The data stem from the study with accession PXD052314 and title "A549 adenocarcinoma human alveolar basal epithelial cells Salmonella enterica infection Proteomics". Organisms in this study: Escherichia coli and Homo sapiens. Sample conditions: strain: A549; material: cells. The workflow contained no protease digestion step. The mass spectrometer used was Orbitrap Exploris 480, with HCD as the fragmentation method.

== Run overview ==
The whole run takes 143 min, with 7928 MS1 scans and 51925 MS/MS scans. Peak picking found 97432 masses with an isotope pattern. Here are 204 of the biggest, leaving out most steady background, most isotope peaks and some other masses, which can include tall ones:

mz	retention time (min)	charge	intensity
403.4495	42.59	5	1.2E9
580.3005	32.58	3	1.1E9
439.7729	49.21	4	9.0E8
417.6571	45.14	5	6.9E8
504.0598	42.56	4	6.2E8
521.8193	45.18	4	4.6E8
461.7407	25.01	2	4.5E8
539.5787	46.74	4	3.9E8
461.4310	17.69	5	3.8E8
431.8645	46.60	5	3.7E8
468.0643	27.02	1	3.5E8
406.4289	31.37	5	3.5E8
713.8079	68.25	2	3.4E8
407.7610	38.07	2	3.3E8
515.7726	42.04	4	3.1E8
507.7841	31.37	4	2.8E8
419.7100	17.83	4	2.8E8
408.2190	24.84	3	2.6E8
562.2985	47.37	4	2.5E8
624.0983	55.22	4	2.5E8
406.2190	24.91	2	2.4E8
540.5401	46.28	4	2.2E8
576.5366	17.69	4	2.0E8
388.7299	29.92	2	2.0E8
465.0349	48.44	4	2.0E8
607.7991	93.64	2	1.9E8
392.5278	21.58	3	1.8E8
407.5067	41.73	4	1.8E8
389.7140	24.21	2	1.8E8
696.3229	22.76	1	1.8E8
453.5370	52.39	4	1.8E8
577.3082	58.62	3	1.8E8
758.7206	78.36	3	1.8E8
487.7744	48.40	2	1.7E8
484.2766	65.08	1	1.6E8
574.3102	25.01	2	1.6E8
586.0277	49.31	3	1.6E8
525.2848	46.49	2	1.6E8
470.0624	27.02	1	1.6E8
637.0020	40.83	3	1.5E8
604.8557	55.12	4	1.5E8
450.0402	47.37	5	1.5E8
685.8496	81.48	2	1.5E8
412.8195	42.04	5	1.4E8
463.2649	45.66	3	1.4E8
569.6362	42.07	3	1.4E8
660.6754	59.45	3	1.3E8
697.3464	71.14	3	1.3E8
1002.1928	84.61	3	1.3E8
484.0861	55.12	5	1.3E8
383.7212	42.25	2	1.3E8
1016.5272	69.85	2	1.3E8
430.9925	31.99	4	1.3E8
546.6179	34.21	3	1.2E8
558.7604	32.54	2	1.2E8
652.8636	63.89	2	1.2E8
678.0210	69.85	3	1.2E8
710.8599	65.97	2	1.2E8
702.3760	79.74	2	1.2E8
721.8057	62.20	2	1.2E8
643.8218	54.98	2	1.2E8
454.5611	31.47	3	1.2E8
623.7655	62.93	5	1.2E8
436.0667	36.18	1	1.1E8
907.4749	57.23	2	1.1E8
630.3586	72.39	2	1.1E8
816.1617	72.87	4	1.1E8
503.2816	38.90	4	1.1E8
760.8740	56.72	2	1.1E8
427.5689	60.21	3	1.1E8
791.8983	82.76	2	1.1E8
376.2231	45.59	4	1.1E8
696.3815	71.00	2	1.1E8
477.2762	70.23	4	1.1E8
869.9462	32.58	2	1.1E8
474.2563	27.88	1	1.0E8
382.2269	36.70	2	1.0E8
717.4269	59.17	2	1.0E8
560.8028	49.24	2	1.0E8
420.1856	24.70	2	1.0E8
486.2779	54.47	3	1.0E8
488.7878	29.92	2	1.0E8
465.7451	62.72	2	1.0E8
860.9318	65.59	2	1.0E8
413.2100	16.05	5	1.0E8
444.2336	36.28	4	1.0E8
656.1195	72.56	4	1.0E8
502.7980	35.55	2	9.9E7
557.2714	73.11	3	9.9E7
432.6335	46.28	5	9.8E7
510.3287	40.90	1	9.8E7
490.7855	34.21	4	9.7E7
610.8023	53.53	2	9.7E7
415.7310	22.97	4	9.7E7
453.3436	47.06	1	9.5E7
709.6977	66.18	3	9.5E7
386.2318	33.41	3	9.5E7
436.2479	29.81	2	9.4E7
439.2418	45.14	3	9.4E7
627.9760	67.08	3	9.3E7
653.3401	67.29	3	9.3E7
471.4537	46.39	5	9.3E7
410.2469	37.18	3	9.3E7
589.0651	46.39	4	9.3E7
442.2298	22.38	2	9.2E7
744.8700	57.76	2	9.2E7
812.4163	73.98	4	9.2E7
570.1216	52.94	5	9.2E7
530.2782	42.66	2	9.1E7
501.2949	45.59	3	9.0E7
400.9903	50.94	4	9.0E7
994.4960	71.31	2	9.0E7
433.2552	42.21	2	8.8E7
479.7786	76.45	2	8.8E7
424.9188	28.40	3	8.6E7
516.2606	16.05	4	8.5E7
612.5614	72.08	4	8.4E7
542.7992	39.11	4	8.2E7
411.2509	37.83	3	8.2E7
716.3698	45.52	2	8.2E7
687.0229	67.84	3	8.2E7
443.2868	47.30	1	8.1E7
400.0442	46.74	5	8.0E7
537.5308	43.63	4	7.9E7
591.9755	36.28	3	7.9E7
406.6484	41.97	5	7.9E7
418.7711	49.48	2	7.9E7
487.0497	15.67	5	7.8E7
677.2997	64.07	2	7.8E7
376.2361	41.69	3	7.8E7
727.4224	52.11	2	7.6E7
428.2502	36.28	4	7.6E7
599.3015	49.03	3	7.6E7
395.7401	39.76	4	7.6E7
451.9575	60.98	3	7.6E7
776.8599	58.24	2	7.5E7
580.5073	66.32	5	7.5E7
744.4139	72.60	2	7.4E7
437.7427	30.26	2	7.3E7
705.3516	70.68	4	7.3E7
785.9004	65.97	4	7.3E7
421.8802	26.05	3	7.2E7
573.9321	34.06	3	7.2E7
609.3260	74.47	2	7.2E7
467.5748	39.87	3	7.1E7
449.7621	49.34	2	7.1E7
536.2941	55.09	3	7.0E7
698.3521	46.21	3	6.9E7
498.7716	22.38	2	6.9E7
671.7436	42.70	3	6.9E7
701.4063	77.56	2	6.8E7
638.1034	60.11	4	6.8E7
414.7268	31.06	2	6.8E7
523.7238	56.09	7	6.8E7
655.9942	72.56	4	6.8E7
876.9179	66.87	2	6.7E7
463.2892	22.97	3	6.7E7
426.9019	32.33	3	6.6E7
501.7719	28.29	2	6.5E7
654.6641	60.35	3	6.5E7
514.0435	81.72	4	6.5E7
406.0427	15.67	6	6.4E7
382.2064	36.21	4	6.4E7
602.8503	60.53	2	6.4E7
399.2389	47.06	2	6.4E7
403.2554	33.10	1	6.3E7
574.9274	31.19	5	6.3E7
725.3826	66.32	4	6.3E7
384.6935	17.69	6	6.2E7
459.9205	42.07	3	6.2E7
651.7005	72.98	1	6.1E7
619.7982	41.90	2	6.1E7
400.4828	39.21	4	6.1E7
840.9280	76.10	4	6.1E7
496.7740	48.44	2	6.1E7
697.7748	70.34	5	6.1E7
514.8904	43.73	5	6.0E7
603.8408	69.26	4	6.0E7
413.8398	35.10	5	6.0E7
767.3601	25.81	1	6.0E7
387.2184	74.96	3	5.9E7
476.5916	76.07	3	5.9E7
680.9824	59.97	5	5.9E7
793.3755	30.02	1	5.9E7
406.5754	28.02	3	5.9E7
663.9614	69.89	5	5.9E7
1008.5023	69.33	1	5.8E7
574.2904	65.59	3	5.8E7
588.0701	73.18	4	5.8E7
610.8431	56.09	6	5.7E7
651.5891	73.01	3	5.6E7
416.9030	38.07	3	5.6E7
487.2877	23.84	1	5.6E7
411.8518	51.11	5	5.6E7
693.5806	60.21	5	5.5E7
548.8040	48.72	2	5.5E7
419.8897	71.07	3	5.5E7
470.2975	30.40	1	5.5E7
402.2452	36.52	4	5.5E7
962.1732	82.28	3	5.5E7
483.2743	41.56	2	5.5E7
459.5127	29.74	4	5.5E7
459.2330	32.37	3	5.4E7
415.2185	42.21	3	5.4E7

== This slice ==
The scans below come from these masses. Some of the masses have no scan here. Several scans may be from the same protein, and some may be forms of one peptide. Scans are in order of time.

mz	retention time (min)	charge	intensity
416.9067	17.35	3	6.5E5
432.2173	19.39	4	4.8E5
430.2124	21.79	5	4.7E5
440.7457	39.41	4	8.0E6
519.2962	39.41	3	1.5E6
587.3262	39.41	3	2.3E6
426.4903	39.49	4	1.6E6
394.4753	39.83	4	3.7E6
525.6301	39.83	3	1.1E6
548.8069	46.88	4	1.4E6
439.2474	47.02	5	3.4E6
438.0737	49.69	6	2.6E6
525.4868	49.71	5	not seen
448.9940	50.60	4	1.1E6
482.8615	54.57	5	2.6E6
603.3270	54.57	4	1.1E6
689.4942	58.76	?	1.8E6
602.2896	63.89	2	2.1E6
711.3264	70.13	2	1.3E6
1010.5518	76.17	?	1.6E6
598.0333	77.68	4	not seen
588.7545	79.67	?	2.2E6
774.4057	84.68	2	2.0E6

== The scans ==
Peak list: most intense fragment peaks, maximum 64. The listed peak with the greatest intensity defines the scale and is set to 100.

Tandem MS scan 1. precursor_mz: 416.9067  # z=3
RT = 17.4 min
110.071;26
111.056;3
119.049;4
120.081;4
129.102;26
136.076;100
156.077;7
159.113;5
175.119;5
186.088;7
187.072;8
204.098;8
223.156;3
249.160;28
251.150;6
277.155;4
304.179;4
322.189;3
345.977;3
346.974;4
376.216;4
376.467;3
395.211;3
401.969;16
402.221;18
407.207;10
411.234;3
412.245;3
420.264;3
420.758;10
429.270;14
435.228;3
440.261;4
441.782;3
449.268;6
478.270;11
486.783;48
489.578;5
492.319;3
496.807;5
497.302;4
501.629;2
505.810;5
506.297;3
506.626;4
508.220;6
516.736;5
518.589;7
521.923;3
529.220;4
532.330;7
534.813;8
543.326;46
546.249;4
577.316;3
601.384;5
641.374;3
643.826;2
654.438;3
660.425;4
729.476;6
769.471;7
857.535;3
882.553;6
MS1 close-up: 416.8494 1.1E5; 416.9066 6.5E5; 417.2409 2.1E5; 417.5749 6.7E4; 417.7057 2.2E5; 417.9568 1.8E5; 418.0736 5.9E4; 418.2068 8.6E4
Interpreted peaks: 204.098 (y2 +QG); 601.384 (y5 +RLK); 729.476 (y6 +K); 857.535 (y7 +Q); 429.270 (y7^2); 486.783 (y8^2 +D); 543.326 (y9^2 +L); 277.155 (b2 +YL); 186.088 (y2-H2O); 187.072 (y2-NH3); 420.758 (y7-NH3^2); 478.270 (y8-NH3^2); 534.813 (y9-NH3^2); 249.160 (a2); 411.234 (parent-NH3^3); 136.076 (imm. Y)
Interpretation: YLDQKRLKQG
Assignment confidence: very strong, 99%
Runners-up: -
From: ATP-citrate synthase (ACLY, P53396)

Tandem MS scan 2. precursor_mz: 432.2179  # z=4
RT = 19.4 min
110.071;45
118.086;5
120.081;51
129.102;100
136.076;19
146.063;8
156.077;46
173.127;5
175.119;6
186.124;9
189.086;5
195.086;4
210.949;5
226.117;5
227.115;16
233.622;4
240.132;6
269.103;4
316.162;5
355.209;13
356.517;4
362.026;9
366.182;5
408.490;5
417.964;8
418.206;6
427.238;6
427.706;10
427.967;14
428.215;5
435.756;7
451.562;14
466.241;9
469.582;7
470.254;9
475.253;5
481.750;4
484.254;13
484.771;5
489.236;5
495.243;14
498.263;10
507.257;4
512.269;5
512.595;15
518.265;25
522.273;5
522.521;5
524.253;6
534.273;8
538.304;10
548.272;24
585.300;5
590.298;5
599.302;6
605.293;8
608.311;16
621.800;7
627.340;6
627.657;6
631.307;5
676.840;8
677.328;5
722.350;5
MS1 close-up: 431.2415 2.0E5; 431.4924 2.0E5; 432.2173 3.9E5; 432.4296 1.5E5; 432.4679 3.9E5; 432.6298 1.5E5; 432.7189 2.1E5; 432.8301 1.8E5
Interpreted peaks: 156.077 (y1 +H); 227.115 (y2 +A); 355.209 (y3 +K); 484.254 (y4 +E); 316.162 (y5^2 +F); 608.311 (y10^2); 676.840 (y11^2 +H); 451.562 (y11^3); 495.243 (y12^3 +M); 417.964 (y14^4 +GK); 548.272 (b10^2); 466.241 (y4-H2O); 233.622 (y4-H2O^2); 599.302 (y10-H2O^2); 226.117 (b3-NH3); 677.328 (b12-H2O^2); 186.124 (internal GK); 110.071 (imm. H); 120.081 (imm. F)
Interpretation: GGKMHLREGEFEKAH
Assignment confidence: very strong, 99%
Runners-up: -
From: COP9 signalosome complex subunit 2 (COPS2, P61201)

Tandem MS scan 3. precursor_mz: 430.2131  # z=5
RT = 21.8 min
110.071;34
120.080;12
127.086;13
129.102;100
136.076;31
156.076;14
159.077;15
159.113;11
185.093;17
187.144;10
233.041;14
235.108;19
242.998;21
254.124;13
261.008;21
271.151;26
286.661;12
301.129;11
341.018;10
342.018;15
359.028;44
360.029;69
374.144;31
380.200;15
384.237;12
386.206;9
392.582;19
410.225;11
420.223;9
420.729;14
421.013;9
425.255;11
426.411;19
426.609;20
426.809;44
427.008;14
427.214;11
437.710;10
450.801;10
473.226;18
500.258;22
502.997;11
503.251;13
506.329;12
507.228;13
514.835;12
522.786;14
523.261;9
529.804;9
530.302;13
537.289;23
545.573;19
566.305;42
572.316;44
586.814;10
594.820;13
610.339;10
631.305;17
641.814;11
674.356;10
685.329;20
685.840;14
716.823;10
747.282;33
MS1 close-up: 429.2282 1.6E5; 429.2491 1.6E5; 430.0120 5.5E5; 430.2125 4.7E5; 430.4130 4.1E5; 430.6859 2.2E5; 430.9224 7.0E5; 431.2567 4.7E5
Interpreted peaks: no ion series assigned
Interpretation: no peptide assigned

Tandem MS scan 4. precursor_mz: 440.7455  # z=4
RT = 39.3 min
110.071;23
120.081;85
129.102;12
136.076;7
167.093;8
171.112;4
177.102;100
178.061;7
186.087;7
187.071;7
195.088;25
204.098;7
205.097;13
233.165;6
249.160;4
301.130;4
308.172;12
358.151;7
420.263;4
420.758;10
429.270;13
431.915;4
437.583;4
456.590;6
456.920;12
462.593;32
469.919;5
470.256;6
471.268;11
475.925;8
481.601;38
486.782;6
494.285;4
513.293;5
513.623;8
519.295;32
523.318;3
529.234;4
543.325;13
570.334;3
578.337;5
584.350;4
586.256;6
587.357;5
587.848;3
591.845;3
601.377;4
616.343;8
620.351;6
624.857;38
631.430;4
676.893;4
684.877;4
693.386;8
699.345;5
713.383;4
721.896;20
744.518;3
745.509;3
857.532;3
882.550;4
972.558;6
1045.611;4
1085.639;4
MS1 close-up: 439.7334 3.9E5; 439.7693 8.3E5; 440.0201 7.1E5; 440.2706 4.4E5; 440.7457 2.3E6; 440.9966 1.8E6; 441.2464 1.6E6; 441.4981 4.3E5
Compared with scan 1, this peptide measures about 511.25 Da heavier. Shared peaks include scan 1's y2, y5, y7, y7^2, y8^2 and y9^2.
Interpreted peaks: 204.098 (y2 +QG); 601.377 (y5 +RLK); 857.532 (y7 +QK); 429.270 (y7^2); 972.558 (y8 +D); 486.782 (y8^2); 1085.639 (y9 +L); 543.325 (y9^2); 624.857 (y10^2 +Y); 693.386 (y11^2 +H); 462.593 (y11^3); 721.896 (y12^2 +G); 481.601 (y12^3); 519.295 (y13^3 +I); 205.097 (b2 +GF); 186.087 (y2-H2O); 187.071 (y2-NH3); 584.350 (y5-NH3); 420.758 (y7-NH3^2); 616.343 (y10-NH3^2); 684.877 (y11-NH3^2); 713.383 (y12-NH3^2); 177.102 (a2); 167.093 (internal GH-CO); 171.112 (internal IG); 195.088 (internal GH); 301.130 (internal HY); 308.172 (internal IGH); 358.151 (internal GHY); 110.071 (imm. H); 120.081 (imm. F); 136.076 (imm. Y)
Interpretation: GFIGHYLDQKRLKQG
Assignment confidence: very strong, 99%
Runners-up: -
From: ATP-citrate synthase (ACLY, P53396)

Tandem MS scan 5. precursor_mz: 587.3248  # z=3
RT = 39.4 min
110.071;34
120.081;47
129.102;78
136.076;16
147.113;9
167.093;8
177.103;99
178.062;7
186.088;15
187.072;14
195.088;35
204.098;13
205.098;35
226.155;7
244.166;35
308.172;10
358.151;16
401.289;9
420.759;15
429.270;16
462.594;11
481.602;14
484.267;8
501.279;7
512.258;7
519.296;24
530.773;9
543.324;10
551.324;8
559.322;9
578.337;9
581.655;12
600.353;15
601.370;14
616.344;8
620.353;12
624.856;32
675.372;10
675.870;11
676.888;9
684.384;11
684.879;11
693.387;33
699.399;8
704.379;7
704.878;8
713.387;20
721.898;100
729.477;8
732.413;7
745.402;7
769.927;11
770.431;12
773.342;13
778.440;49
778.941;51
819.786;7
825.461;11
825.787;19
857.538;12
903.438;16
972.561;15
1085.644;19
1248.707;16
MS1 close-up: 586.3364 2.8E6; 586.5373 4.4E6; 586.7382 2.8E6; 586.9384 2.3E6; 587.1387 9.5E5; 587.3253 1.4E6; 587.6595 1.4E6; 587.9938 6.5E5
Same neutral mass as scan 4, in a different charge state and at about the same time. The peaks in common include scan 4's y8, y9, y9^2, y10^2, y11^2, y12^2, y12^3 and y13^3.
Interpreted peaks: 204.098 (y2 +QG); 729.477 (y6); 857.538 (y7 +Q); 429.270 (y7^2); 972.561 (y8 +D); 1085.644 (y9 +L); 543.324 (y9^2); 1248.707 (y10 +Y); 624.856 (y10^2); 693.387 (y11^2 +H); 721.898 (y12^2 +G); 481.602 (y12^3); 778.440 (y13^2 +I); 519.296 (y13^3); 205.098 (b2 +GF); 512.258 (b5 +IGH); 903.438 (b8 +YLD); 778.941 (b13^2); 186.088 (y2-H2O); 187.072 (y2-NH3); 420.759 (y7-NH3^2); 616.344 (y10-NH3^2); 684.384 (y11-H2O^2); 684.879 (y11-NH3^2); 713.387 (y12-NH3^2); 769.927 (b13-H2O^2); 770.431 (b13-NH3^2); 177.103 (a2); 484.267 (a5); 581.655 (parent-NH3^3); 167.093 (internal GH-CO); 195.088 (internal GH); 308.172 (internal IGH); 358.151 (internal GHY); 110.071 (imm. H); 120.081 (imm. F); 136.076 (imm. Y)
Interpretation: GFIGHYLDQKRLKQG
Assignment confidence: very strong, 99%
Runners-up: -
From: ATP-citrate synthase (ACLY, P53396)

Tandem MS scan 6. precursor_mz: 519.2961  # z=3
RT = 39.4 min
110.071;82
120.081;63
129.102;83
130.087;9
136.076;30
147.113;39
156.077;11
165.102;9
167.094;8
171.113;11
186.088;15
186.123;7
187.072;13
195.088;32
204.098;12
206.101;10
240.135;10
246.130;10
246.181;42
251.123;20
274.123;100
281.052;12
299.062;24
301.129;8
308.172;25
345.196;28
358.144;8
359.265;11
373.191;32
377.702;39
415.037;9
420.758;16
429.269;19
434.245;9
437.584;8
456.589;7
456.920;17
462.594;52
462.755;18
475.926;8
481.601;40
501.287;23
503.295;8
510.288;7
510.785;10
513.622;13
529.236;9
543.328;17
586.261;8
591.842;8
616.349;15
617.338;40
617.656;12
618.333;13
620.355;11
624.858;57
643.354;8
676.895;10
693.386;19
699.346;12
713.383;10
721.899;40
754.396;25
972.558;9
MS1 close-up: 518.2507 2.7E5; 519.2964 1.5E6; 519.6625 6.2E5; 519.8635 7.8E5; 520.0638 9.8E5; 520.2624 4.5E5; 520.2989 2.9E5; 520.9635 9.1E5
Relative to scan 5, the neutral mass is about 204.09 Da lighter. Shared peaks include that scan's y2, y7^2, y8, y9^2, y10^2, y11^2, y12^2 and y12^3. Shifted by that mass, divided by the ion's charge: that scan's b5 to 308.172 (b3 here), b8 to 699.346 (b6 here), b13^2 to 676.895 (b11^2 here).
Interpreted peaks: 204.098 (y2 +QG); 429.269 (y7^2); 972.558 (y8 +D); 543.328 (y9^2 +L); 624.858 (y10^2 +Y); 693.386 (y11^2 +H); 462.594 (y11^3); 721.899 (y12^2 +G); 481.601 (y12^3); 171.113 (b2 +IG); 308.172 (b3 +H); 699.346 (b6 +YLD); 676.895 (b11^2); 186.088 (y2-H2O); 187.072 (y2-NH3); 420.758 (y7-NH3^2); 616.349 (y10-NH3^2); 713.383 (y12-NH3^2); 513.622 (parent-NH3^3); 110.071 (imm. H); 136.076 (imm. Y)
Interpretation: IGHYLDQKRLKQG
Assignment confidence: very strong, 99%
Runners-up: -
From: ATP-citrate synthase (ACLY, P53396)

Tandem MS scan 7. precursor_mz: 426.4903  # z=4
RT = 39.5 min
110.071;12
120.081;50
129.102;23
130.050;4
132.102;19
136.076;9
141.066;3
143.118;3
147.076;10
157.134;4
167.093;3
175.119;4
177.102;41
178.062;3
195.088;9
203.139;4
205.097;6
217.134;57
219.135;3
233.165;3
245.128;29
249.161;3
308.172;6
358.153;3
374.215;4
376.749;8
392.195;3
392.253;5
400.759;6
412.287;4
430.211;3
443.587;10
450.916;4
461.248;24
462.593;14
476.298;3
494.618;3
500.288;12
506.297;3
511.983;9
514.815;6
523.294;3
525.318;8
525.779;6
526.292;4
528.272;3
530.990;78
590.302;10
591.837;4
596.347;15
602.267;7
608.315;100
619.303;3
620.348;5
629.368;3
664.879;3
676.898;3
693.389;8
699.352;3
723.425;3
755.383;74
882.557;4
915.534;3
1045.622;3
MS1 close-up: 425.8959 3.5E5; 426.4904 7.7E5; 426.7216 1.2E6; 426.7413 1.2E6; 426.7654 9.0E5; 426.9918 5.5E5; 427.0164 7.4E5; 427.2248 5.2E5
Relative to scan 5, this peptide measures about 57.02 Da lighter. Recurring here: that scan's b2. Moved by the same mass, divided by the ion's charge: scan 5's y2 to 147.076 (y1 here), y7^2 to 400.759 (y6^2 here), y8 to 915.534 (y7 here), y9^2 to 514.815 (y8^2 here), y10^2 to 596.347 (y9^2 here).
Interpreted peaks: 147.076 (y1 +Q); 400.759 (y6^2); 915.534 (y7 +D); 514.815 (y8^2 +L); 596.347 (y9^2 +Y); 664.879 (y10^2 +H); 443.587 (y10^3); 693.389 (y11^2 +G); 462.593 (y11^3); 500.288 (y12^3 +I); 205.097 (b2 +GF); 130.050 (y1-NH3); 506.297 (y8-NH3^2); 177.102 (a2); 308.172 (internal IGH); 358.153 (internal GHY); 110.071 (imm. H); 120.081 (imm. F); 136.076 (imm. Y)
Interpretation: GFIGHYLDQKRLKQ
Assignment confidence: very strong, 99%
Runners-up: -
From: ATP-citrate synthase (ACLY, P53396)

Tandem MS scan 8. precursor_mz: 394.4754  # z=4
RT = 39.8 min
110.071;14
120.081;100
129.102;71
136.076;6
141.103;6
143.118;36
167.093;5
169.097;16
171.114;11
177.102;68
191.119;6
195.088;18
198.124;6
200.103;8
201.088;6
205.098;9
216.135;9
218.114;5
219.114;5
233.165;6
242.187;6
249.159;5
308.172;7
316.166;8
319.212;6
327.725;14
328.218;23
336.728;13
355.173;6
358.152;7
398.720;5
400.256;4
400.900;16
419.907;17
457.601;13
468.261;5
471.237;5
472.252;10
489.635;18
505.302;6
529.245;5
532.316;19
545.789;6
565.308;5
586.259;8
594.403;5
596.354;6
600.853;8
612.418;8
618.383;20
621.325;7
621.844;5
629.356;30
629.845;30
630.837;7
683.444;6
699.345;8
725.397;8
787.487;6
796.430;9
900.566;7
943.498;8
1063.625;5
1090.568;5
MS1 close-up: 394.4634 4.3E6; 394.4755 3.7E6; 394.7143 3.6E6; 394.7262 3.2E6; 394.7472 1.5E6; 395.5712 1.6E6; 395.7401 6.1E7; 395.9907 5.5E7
Against scan 7, this peptide measures about 128.06 Da lighter. Recurring here: that scan's b2. Moved by the same mass, divided by the ion's charge: scan 7's y6^2 to 336.728 (y5^2 here), y9^2 to 532.316 (y8^2 here), y10^3 to 400.900 (y9^3 here), y11^2 to 629.356 (y10^2 here), y11^3 to 419.907 (y10^3 here).
Interpreted peaks: 336.728 (y5^2); 900.566 (y7 +LD); 1063.625 (y8 +Y); 532.316 (y8^2); 400.900 (y9^3 +H); 629.356 (y10^2 +G); 419.907 (y10^3); 457.601 (y11^3 +I); 205.098 (b2 +GF); 129.102 (y1-H2O); 242.187 (y2-H2O); 328.218 (y5-NH3^2); 177.102 (a2); 143.118 (internal IG-CO); 167.093 (internal GH-CO); 171.114 (internal IG); 195.088 (internal GH); 308.172 (internal IGH); 358.152 (internal GHY); 471.237 (internal IGHY); 110.071 (imm. H); 120.081 (imm. F); 136.076 (imm. Y)
Interpretation: GFIGHYLDQKRLK
Assignment confidence: very strong, 99%
Runners-up: -
From: ATP-citrate synthase (ACLY, P53396)
Another precursor seems to contribute: TSKPAFFAEKLHQA (4+, m/z 394.46): 218.114 (y2); 355.173 (y3); 596.354 (y5); 725.397 (y6); 796.430 (y7); 943.498 (y8); 1090.568 (y9)

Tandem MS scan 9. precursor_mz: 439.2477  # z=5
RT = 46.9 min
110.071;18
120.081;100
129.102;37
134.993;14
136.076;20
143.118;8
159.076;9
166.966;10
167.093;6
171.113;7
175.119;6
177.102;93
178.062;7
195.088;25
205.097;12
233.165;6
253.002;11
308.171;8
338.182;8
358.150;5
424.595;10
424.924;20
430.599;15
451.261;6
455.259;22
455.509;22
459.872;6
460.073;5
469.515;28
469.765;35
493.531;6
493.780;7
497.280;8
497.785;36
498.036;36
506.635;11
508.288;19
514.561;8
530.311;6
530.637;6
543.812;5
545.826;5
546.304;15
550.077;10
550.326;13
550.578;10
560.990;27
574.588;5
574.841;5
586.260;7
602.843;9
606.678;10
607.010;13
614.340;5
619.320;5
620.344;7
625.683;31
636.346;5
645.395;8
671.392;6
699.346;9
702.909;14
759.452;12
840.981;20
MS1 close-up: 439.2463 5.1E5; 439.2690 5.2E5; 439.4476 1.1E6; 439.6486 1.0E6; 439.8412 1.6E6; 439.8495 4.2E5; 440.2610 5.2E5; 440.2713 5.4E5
Relative to scan 4, this peptide measures about 432.25 Da heavier. Recurring here: that scan's b2. Moved by the same mass, divided by the ion's charge: scan 4's y2 to 636.346 (y5 here), y7^2 to 645.395 (y10^2 here), y8^2 to 702.909 (y11^2 here), y9^2 to 759.452 (y12^2 here), y10^2 to 840.981 (y13^2 here).
Interpreted peaks: 175.119 (y1 +R); 338.182 (y2 +Y); 508.288 (y4 +GL); 636.346 (y5 +Q); 645.395 (y10^2); 430.599 (y10^3); 702.909 (y11^2 +D); 759.452 (y12^2 +L); 506.635 (y12^3); 840.981 (y13^2 +Y); 560.990 (y13^3); 606.678 (y14^3 +H); 625.683 (y15^3 +G); 205.097 (b2 +GF); 619.320 (y5-NH3); 177.102 (a2); 143.118 (internal IG-CO); 167.093 (internal GH-CO); 171.113 (internal IG); 195.088 (internal GH); 308.171 (internal IGH); 358.150 (internal GHY); 110.071 (imm. H); 120.081 (imm. F); 136.076 (imm. Y); 607.010 (y14^3 isotope)
Interpretation: GFIGHYLDQKRLKQGLYR
Assignment confidence: very strong, 99%
Runners-up: -
From: ATP-citrate synthase (ACLY, P53396)

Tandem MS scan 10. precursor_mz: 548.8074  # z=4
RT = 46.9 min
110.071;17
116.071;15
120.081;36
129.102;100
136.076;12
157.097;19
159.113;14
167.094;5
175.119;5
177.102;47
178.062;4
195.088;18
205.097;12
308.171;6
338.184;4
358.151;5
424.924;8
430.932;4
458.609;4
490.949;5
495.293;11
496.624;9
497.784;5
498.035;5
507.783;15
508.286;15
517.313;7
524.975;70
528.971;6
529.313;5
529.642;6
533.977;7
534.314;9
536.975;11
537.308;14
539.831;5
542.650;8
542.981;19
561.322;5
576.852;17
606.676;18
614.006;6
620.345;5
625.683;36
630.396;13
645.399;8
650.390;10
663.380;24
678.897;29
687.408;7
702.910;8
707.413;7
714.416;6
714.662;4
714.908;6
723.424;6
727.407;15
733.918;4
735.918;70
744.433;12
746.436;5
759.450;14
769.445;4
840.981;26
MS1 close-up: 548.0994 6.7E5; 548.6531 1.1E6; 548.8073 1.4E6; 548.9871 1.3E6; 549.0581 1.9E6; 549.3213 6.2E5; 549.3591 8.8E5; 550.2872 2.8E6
Same neutral mass as scan 9, at another charge and at about the same time. Recurring here: that scan's y2, y4, y10^2, y11^2, y12^2, y13^2, y14^3 and y15^3.
Interpreted peaks: 175.119 (y1 +R); 338.184 (y2 +Y); 508.286 (y4 +GL); 517.313 (y8^2); 645.399 (y10^2 +QK); 702.910 (y11^2 +D); 759.450 (y12^2 +L); 840.981 (y13^2 +Y); 606.676 (y14^3 +H); 625.683 (y15^3 +G); 663.380 (y16^3 +I); 497.784 (y16^4); 205.097 (b2 +GF); 177.102 (a2); 308.171 (internal IGH); 358.151 (internal GHY); 110.071 (imm. H); 120.081 (imm. F); 136.076 (imm. Y); 498.035 (y16^4 isotope)
Interpretation: GFIGHYLDQKRLKQGLYR
Assignment confidence: very strong, 99%
Runners-up: -
From: ATP-citrate synthase (ACLY, P53396)

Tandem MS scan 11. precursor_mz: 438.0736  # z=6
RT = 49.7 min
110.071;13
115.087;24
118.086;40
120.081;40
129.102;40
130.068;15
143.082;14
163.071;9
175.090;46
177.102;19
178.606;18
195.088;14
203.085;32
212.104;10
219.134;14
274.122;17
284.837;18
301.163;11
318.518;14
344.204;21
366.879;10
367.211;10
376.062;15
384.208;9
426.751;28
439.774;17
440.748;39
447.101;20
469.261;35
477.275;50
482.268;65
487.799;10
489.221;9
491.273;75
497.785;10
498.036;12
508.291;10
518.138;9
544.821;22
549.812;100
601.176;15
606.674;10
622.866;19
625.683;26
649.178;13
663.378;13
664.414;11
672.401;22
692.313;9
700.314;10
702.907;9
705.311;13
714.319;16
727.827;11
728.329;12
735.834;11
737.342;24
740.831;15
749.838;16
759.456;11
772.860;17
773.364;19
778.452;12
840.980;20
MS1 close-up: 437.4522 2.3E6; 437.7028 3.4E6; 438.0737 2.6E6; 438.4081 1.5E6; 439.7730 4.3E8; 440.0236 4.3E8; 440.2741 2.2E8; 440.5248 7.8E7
Compared with scan 9, this peptide measures about 431.20 Da heavier. The peaks in common include scan 9's y4, y11^2, y12^2, y13^2, y14^3 and y15^3.
Interpreted peaks: 508.291 (y4); 702.907 (y11^2); 759.456 (y12^2 +L); 840.980 (y13^2 +Y); 606.674 (y14^3 +H); 625.683 (y15^3 +G); 663.378 (y16^3 +I); 301.163 (b3 +GRS); 489.221 (b5 +MG); 110.071 (imm. H); 120.081 (imm. F)
Interpretation: GRSMGFIGHYLDQKRLKQGLYR
Assignment confidence: strong, 90%
Runners-up: -
From: ATP-citrate synthase (ACLY, P53396)

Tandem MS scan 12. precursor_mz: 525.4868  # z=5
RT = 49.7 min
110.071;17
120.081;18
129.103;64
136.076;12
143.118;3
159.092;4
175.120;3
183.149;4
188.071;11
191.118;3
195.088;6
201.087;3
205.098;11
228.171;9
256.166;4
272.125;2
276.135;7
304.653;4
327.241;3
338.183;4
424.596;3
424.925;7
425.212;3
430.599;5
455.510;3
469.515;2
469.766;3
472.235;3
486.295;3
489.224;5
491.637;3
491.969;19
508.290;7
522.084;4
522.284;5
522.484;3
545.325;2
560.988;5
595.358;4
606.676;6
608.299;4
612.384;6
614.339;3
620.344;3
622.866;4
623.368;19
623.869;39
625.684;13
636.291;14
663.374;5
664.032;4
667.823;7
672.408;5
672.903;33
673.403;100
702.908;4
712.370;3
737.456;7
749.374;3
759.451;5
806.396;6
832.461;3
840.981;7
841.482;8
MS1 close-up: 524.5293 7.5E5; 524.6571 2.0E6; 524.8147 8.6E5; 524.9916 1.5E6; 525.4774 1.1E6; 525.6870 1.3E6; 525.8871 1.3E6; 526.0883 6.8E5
The same neutral mass as scan 11, in a different charge state and at about the same time. Recurring here: scan 11's b5, y4, y11^2, y12^2, y13^2, y14^3, y15^3 and y16^3.
Interpreted peaks: 175.120 (y1 +R); 338.183 (y2 +Y); 508.290 (y4 +GL); 430.599 (y10^3); 702.908 (y11^2 +D); 759.451 (y12^2 +L); 840.981 (y13^2 +Y); 560.988 (y13^3); 606.676 (y14^3 +H); 625.684 (y15^3 +G); 663.374 (y16^3 +I); 489.224 (b5); 636.291 (b6 +F); 749.374 (b7 +I); 806.396 (b8 +G); 472.235 (b9^2 +H); 667.823 (b12^2 +YLD); 832.461 (y13-NH3^2); 608.299 (a6); 522.084 (parent-NH3^5); 110.071 (imm. H); 120.081 (imm. F); 136.076 (imm. Y); 522.284 (parent-NH3^5 isotope); 522.484 (parent-NH3^5 2nd isotope); 841.482 (y13^2 isotope)
Interpretation: GRSMGFIGHYLDQKRLKQGLYR
Assignment confidence: very strong, 99%
Runners-up: -
From: ATP-citrate synthase (ACLY, P53396)

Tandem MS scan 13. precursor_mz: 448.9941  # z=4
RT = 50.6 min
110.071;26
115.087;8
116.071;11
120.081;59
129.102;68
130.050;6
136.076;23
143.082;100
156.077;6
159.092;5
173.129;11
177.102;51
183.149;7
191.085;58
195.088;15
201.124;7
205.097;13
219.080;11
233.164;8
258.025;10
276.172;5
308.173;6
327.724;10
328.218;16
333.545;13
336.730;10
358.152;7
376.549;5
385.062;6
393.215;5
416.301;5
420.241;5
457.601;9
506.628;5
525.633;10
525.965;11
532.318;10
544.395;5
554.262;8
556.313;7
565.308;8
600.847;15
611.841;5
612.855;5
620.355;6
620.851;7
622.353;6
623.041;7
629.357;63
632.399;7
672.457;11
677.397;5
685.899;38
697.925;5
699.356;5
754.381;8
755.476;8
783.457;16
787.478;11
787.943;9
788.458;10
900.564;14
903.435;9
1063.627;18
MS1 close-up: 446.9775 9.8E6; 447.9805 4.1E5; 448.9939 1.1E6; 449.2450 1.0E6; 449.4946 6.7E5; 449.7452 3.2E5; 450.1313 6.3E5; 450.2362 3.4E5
Against scan 8, the neutral mass is about 218.07 Da heavier. Shared peaks include that scan's y5^2, y7, y8, y8^2, y10^2 and y11^3.
Interpreted peaks: 416.301 (y3 +RLK); 544.395 (y4 +K); 672.457 (y5 +Q); 336.730 (y5^2); 787.478 (y6 +D); 900.564 (y7 +L); 1063.627 (y8 +Y); 532.318 (y8^2); 600.847 (y9^2 +H); 629.357 (y10^2 +G); 685.899 (y11^2 +I); 457.601 (y11^3); 506.628 (y12^3 +F); 787.943 (y13^2 +G); 525.633 (y13^3); 219.080 (b2 +SM); 129.102 (y1-H2O); 328.218 (y5-NH3^2); 620.355 (y10-H2O^2); 620.851 (y10-NH3^2); 191.085 (a2); 177.102 (internal GF-CO); 195.088 (internal GH); 205.097 (internal GF); 308.173 (internal IGH); 358.152 (internal GHY); 110.071 (imm. H); 120.081 (imm. F); 136.076 (imm. Y); 525.965 (y13^3 isotope)
Interpretation: SMGFIGHYLDQKRLK
Assignment confidence: very strong, 99%
Runners-up: -
From: ATP-citrate synthase (ACLY, P53396)

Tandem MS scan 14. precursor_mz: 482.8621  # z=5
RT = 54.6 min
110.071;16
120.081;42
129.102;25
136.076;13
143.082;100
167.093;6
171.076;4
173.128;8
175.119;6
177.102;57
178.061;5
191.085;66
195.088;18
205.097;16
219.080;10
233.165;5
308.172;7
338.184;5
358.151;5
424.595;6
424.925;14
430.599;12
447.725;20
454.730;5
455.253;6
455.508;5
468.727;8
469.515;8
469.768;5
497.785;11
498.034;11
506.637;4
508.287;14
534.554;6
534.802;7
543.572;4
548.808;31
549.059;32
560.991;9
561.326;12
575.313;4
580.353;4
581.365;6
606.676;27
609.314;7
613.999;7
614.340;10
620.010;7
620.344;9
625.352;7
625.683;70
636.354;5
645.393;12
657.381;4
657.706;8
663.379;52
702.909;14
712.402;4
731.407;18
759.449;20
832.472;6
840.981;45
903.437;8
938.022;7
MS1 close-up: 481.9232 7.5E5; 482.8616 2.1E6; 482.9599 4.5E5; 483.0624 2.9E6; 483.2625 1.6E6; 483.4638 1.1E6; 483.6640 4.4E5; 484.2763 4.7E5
Against scan 12, the neutral mass is about 213.12 Da lighter. Shared peaks include that scan's y10^3, y11^2, y12^2, y13^2, y13^3, y14^3, y15^3 and y16^3.
Interpreted peaks: 175.119 (y1 +R); 338.184 (y2 +Y); 508.287 (y4 +GL); 581.365 (y9^2); 645.393 (y10^2 +Q); 430.599 (y10^3); 702.909 (y11^2 +D); 759.449 (y12^2 +L); 506.637 (y12^3); 840.981 (y13^2 +Y); 560.991 (y13^3); 606.676 (y14^3 +H); 938.022 (y15^2 +G); 625.683 (y15^3); 663.379 (y16^3 +I); 712.402 (y17^3 +F); 731.407 (y18^3 +G); 219.080 (b2 +SM); 832.472 (y13-NH3^2); 191.085 (a2); 167.093 (internal GH-CO); 177.102 (internal GF-CO); 195.088 (internal GH); 205.097 (internal GF); 308.172 (internal IGH); 358.151 (internal GHY); 110.071 (imm. H); 120.081 (imm. F); 136.076 (imm. Y); 561.326 (y13^3 isotope)
Interpretation: SMGFIGHYLDQKRLKQGLYR
Assignment confidence: very strong, 99%
Runners-up: -
From: ATP-citrate synthase (ACLY, P53396)

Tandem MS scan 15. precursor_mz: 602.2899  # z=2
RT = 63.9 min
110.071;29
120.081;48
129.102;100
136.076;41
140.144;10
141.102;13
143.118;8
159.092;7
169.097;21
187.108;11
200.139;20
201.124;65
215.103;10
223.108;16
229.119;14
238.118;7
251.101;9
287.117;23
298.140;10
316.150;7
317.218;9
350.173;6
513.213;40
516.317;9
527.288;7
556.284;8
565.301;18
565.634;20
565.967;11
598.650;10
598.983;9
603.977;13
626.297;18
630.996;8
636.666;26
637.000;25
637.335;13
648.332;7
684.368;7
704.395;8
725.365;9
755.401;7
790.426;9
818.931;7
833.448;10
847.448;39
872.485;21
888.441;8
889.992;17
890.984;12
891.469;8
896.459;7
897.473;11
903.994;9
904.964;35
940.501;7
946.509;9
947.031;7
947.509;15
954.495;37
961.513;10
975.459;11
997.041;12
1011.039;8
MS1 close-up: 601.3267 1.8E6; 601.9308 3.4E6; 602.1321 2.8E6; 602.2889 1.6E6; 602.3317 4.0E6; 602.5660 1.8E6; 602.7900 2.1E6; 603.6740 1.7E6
Interpreted peaks: 287.117 (y2 +HM); 513.213 (y4 +PE); 626.297 (y5 +L); 725.365 (y6 +V); 975.459 (y8 +SY); 229.119 (b2 +DI); 316.150 (b3 +S); 298.140 (b3-H2O); 201.124 (a2); 350.173 (internal SYV); 110.071 (imm. H); 136.076 (imm. Y)
Interpretation: DISYVLPEHM
Assignment confidence: very strong, 99%
Runners-up: -
From: ATP-citrate synthase (ACLY, P53396)

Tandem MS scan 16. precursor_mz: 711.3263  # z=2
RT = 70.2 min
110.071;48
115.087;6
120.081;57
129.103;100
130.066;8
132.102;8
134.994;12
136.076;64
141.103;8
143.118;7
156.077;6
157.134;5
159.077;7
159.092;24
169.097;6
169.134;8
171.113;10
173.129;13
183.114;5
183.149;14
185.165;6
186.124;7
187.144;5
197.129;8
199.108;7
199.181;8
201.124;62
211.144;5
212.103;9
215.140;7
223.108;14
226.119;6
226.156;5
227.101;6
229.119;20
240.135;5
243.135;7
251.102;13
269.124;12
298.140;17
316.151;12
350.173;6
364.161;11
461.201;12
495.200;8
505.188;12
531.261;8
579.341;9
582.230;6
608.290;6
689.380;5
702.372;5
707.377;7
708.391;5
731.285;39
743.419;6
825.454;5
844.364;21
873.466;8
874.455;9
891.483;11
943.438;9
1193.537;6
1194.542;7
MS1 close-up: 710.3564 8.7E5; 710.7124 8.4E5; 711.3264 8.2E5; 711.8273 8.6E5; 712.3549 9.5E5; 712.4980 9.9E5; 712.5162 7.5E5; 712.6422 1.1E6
Relative to scan 15, this peptide measures about 218.07 Da heavier. The peaks in common include that scan's b2 and b3. Shifted by that mass: scan 15's y2 to 505.188 (y4 here), y4 to 731.285 (y6 here), y5 to 844.364 (y7 here), y6 to 943.438 (y8 here), y8 to 1193.537 (y10 here).
Interpreted peaks: 505.188 (y4); 731.285 (y6 +PE); 844.364 (y7 +L); 943.438 (y8 +V); 1193.537 (y10 +SY); 229.119 (b2 +DI); 316.151 (b3 +S); 298.140 (b3-H2O); 461.201 (b4-H2O); 201.124 (a2); 350.173 (internal SYV); 364.161 (internal PEH); 495.200 (internal PEHM); 582.230 (internal PEHMS); 110.071 (imm. H); 136.076 (imm. Y); 1194.542 (y10 isotope)
Interpretation: DISYVLPEHMSM
Assignment confidence: very strong, 99%
Runners-up: -
From: ATP-citrate synthase (ACLY, P53396)

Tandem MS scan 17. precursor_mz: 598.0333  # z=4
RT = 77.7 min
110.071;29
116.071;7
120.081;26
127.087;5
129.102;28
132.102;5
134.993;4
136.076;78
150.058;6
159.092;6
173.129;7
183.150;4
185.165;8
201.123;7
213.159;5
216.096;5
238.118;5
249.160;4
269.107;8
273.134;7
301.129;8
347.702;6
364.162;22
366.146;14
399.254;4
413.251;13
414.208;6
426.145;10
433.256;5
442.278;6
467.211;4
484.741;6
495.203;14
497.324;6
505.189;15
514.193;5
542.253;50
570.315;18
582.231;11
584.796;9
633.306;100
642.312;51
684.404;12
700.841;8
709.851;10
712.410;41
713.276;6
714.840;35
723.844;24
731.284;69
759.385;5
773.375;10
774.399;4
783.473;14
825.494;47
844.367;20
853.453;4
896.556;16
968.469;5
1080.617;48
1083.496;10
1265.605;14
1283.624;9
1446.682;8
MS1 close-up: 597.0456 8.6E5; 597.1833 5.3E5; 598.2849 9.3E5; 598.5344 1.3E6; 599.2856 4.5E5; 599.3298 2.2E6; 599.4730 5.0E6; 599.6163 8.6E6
Against scan 16, this peptide measures about 967.47 Da heavier. Recurring here: that scan's y4, y6 and y7. Shifted by that mass: that scan's b3 to 1283.624 (b10 here).
Interpreted peaks: 150.058 (y1 +M); 505.189 (y4 +HMS); 731.284 (y6 +PE); 366.146 (y6^2); 844.367 (y7 +L); 433.256 (b3 +LYR); 570.315 (b4 +H); 853.453 (b6 +PW); 968.469 (b7 +D); 484.741 (b7^2); 1083.496 (b8 +D); 542.253 (b8^2); 1283.624 (b10 +IS); 642.312 (b10^2); 1446.682 (b11 +Y); 723.844 (b11^2); 773.375 (b12^2 +V); 713.276 (y6-H2O); 1265.605 (b10-H2O); 633.306 (b10-H2O^2); 714.840 (b11-H2O^2); 249.160 (a2); 173.129 (internal IS-CO); 185.165 (internal VL-CO); 201.123 (internal IS); 213.159 (internal VL); 269.107 (internal HM); 364.162 (internal PEH); 495.203 (internal PEHM); 514.193 (internal PWDD); 582.231 (internal PEHMS); 110.071 (imm. H); 136.076 (imm. Y); 159.092 (imm. W)
Interpretation: LYRHPWDDISYVLPEHMSM
Assignment confidence: very strong, 99%
Runners-up: -
From: ATP-citrate synthase (ACLY, P53396)

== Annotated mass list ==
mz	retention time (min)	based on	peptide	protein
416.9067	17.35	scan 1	YLDQKRLKQG	ACLY
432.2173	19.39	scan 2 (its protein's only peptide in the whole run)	GGKMHLREGEFEKAH	COPS2 (rests on one peptide)
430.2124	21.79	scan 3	unknown	-
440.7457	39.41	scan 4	GFIGHYLDQKRLKQG	ACLY
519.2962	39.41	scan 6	IGHYLDQKRLKQG	ACLY
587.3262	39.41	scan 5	GFIGHYLDQKRLKQG	ACLY
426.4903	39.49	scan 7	GFIGHYLDQKRLKQ	ACLY
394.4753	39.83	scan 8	GFIGHYLDQKRLK	ACLY
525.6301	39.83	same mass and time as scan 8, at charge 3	GFIGHYLDQKRLK	ACLY
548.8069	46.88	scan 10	GFIGHYLDQKRLKQGLYR	ACLY
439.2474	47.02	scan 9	GFIGHYLDQKRLKQGLYR	ACLY
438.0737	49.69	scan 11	GRSMGFIGHYLDQKRLKQGLYR	ACLY
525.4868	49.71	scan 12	GRSMGFIGHYLDQKRLKQGLYR	ACLY
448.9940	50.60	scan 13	SMGFIGHYLDQKRLK	ACLY
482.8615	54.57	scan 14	SMGFIGHYLDQKRLKQGLYR	ACLY
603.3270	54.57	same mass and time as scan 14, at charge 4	SMGFIGHYLDQKRLKQGLYR	ACLY
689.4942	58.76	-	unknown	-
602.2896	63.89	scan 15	DISYVLPEHM	ACLY
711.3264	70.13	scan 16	DISYVLPEHMSM	ACLY
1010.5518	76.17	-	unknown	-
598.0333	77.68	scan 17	LYRHPWDDISYVLPEHMSM	ACLY
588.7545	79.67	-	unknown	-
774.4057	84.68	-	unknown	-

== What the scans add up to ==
- Scans 1, 4, 5, 6, 7, 8, 9, 10, 11, 12, 13, 14, 15, 16 and 17: 12 peptides of ATP-citrate synthase (ACLY, P53396). These scans cover residues 1064-1101 of its 1101 residues.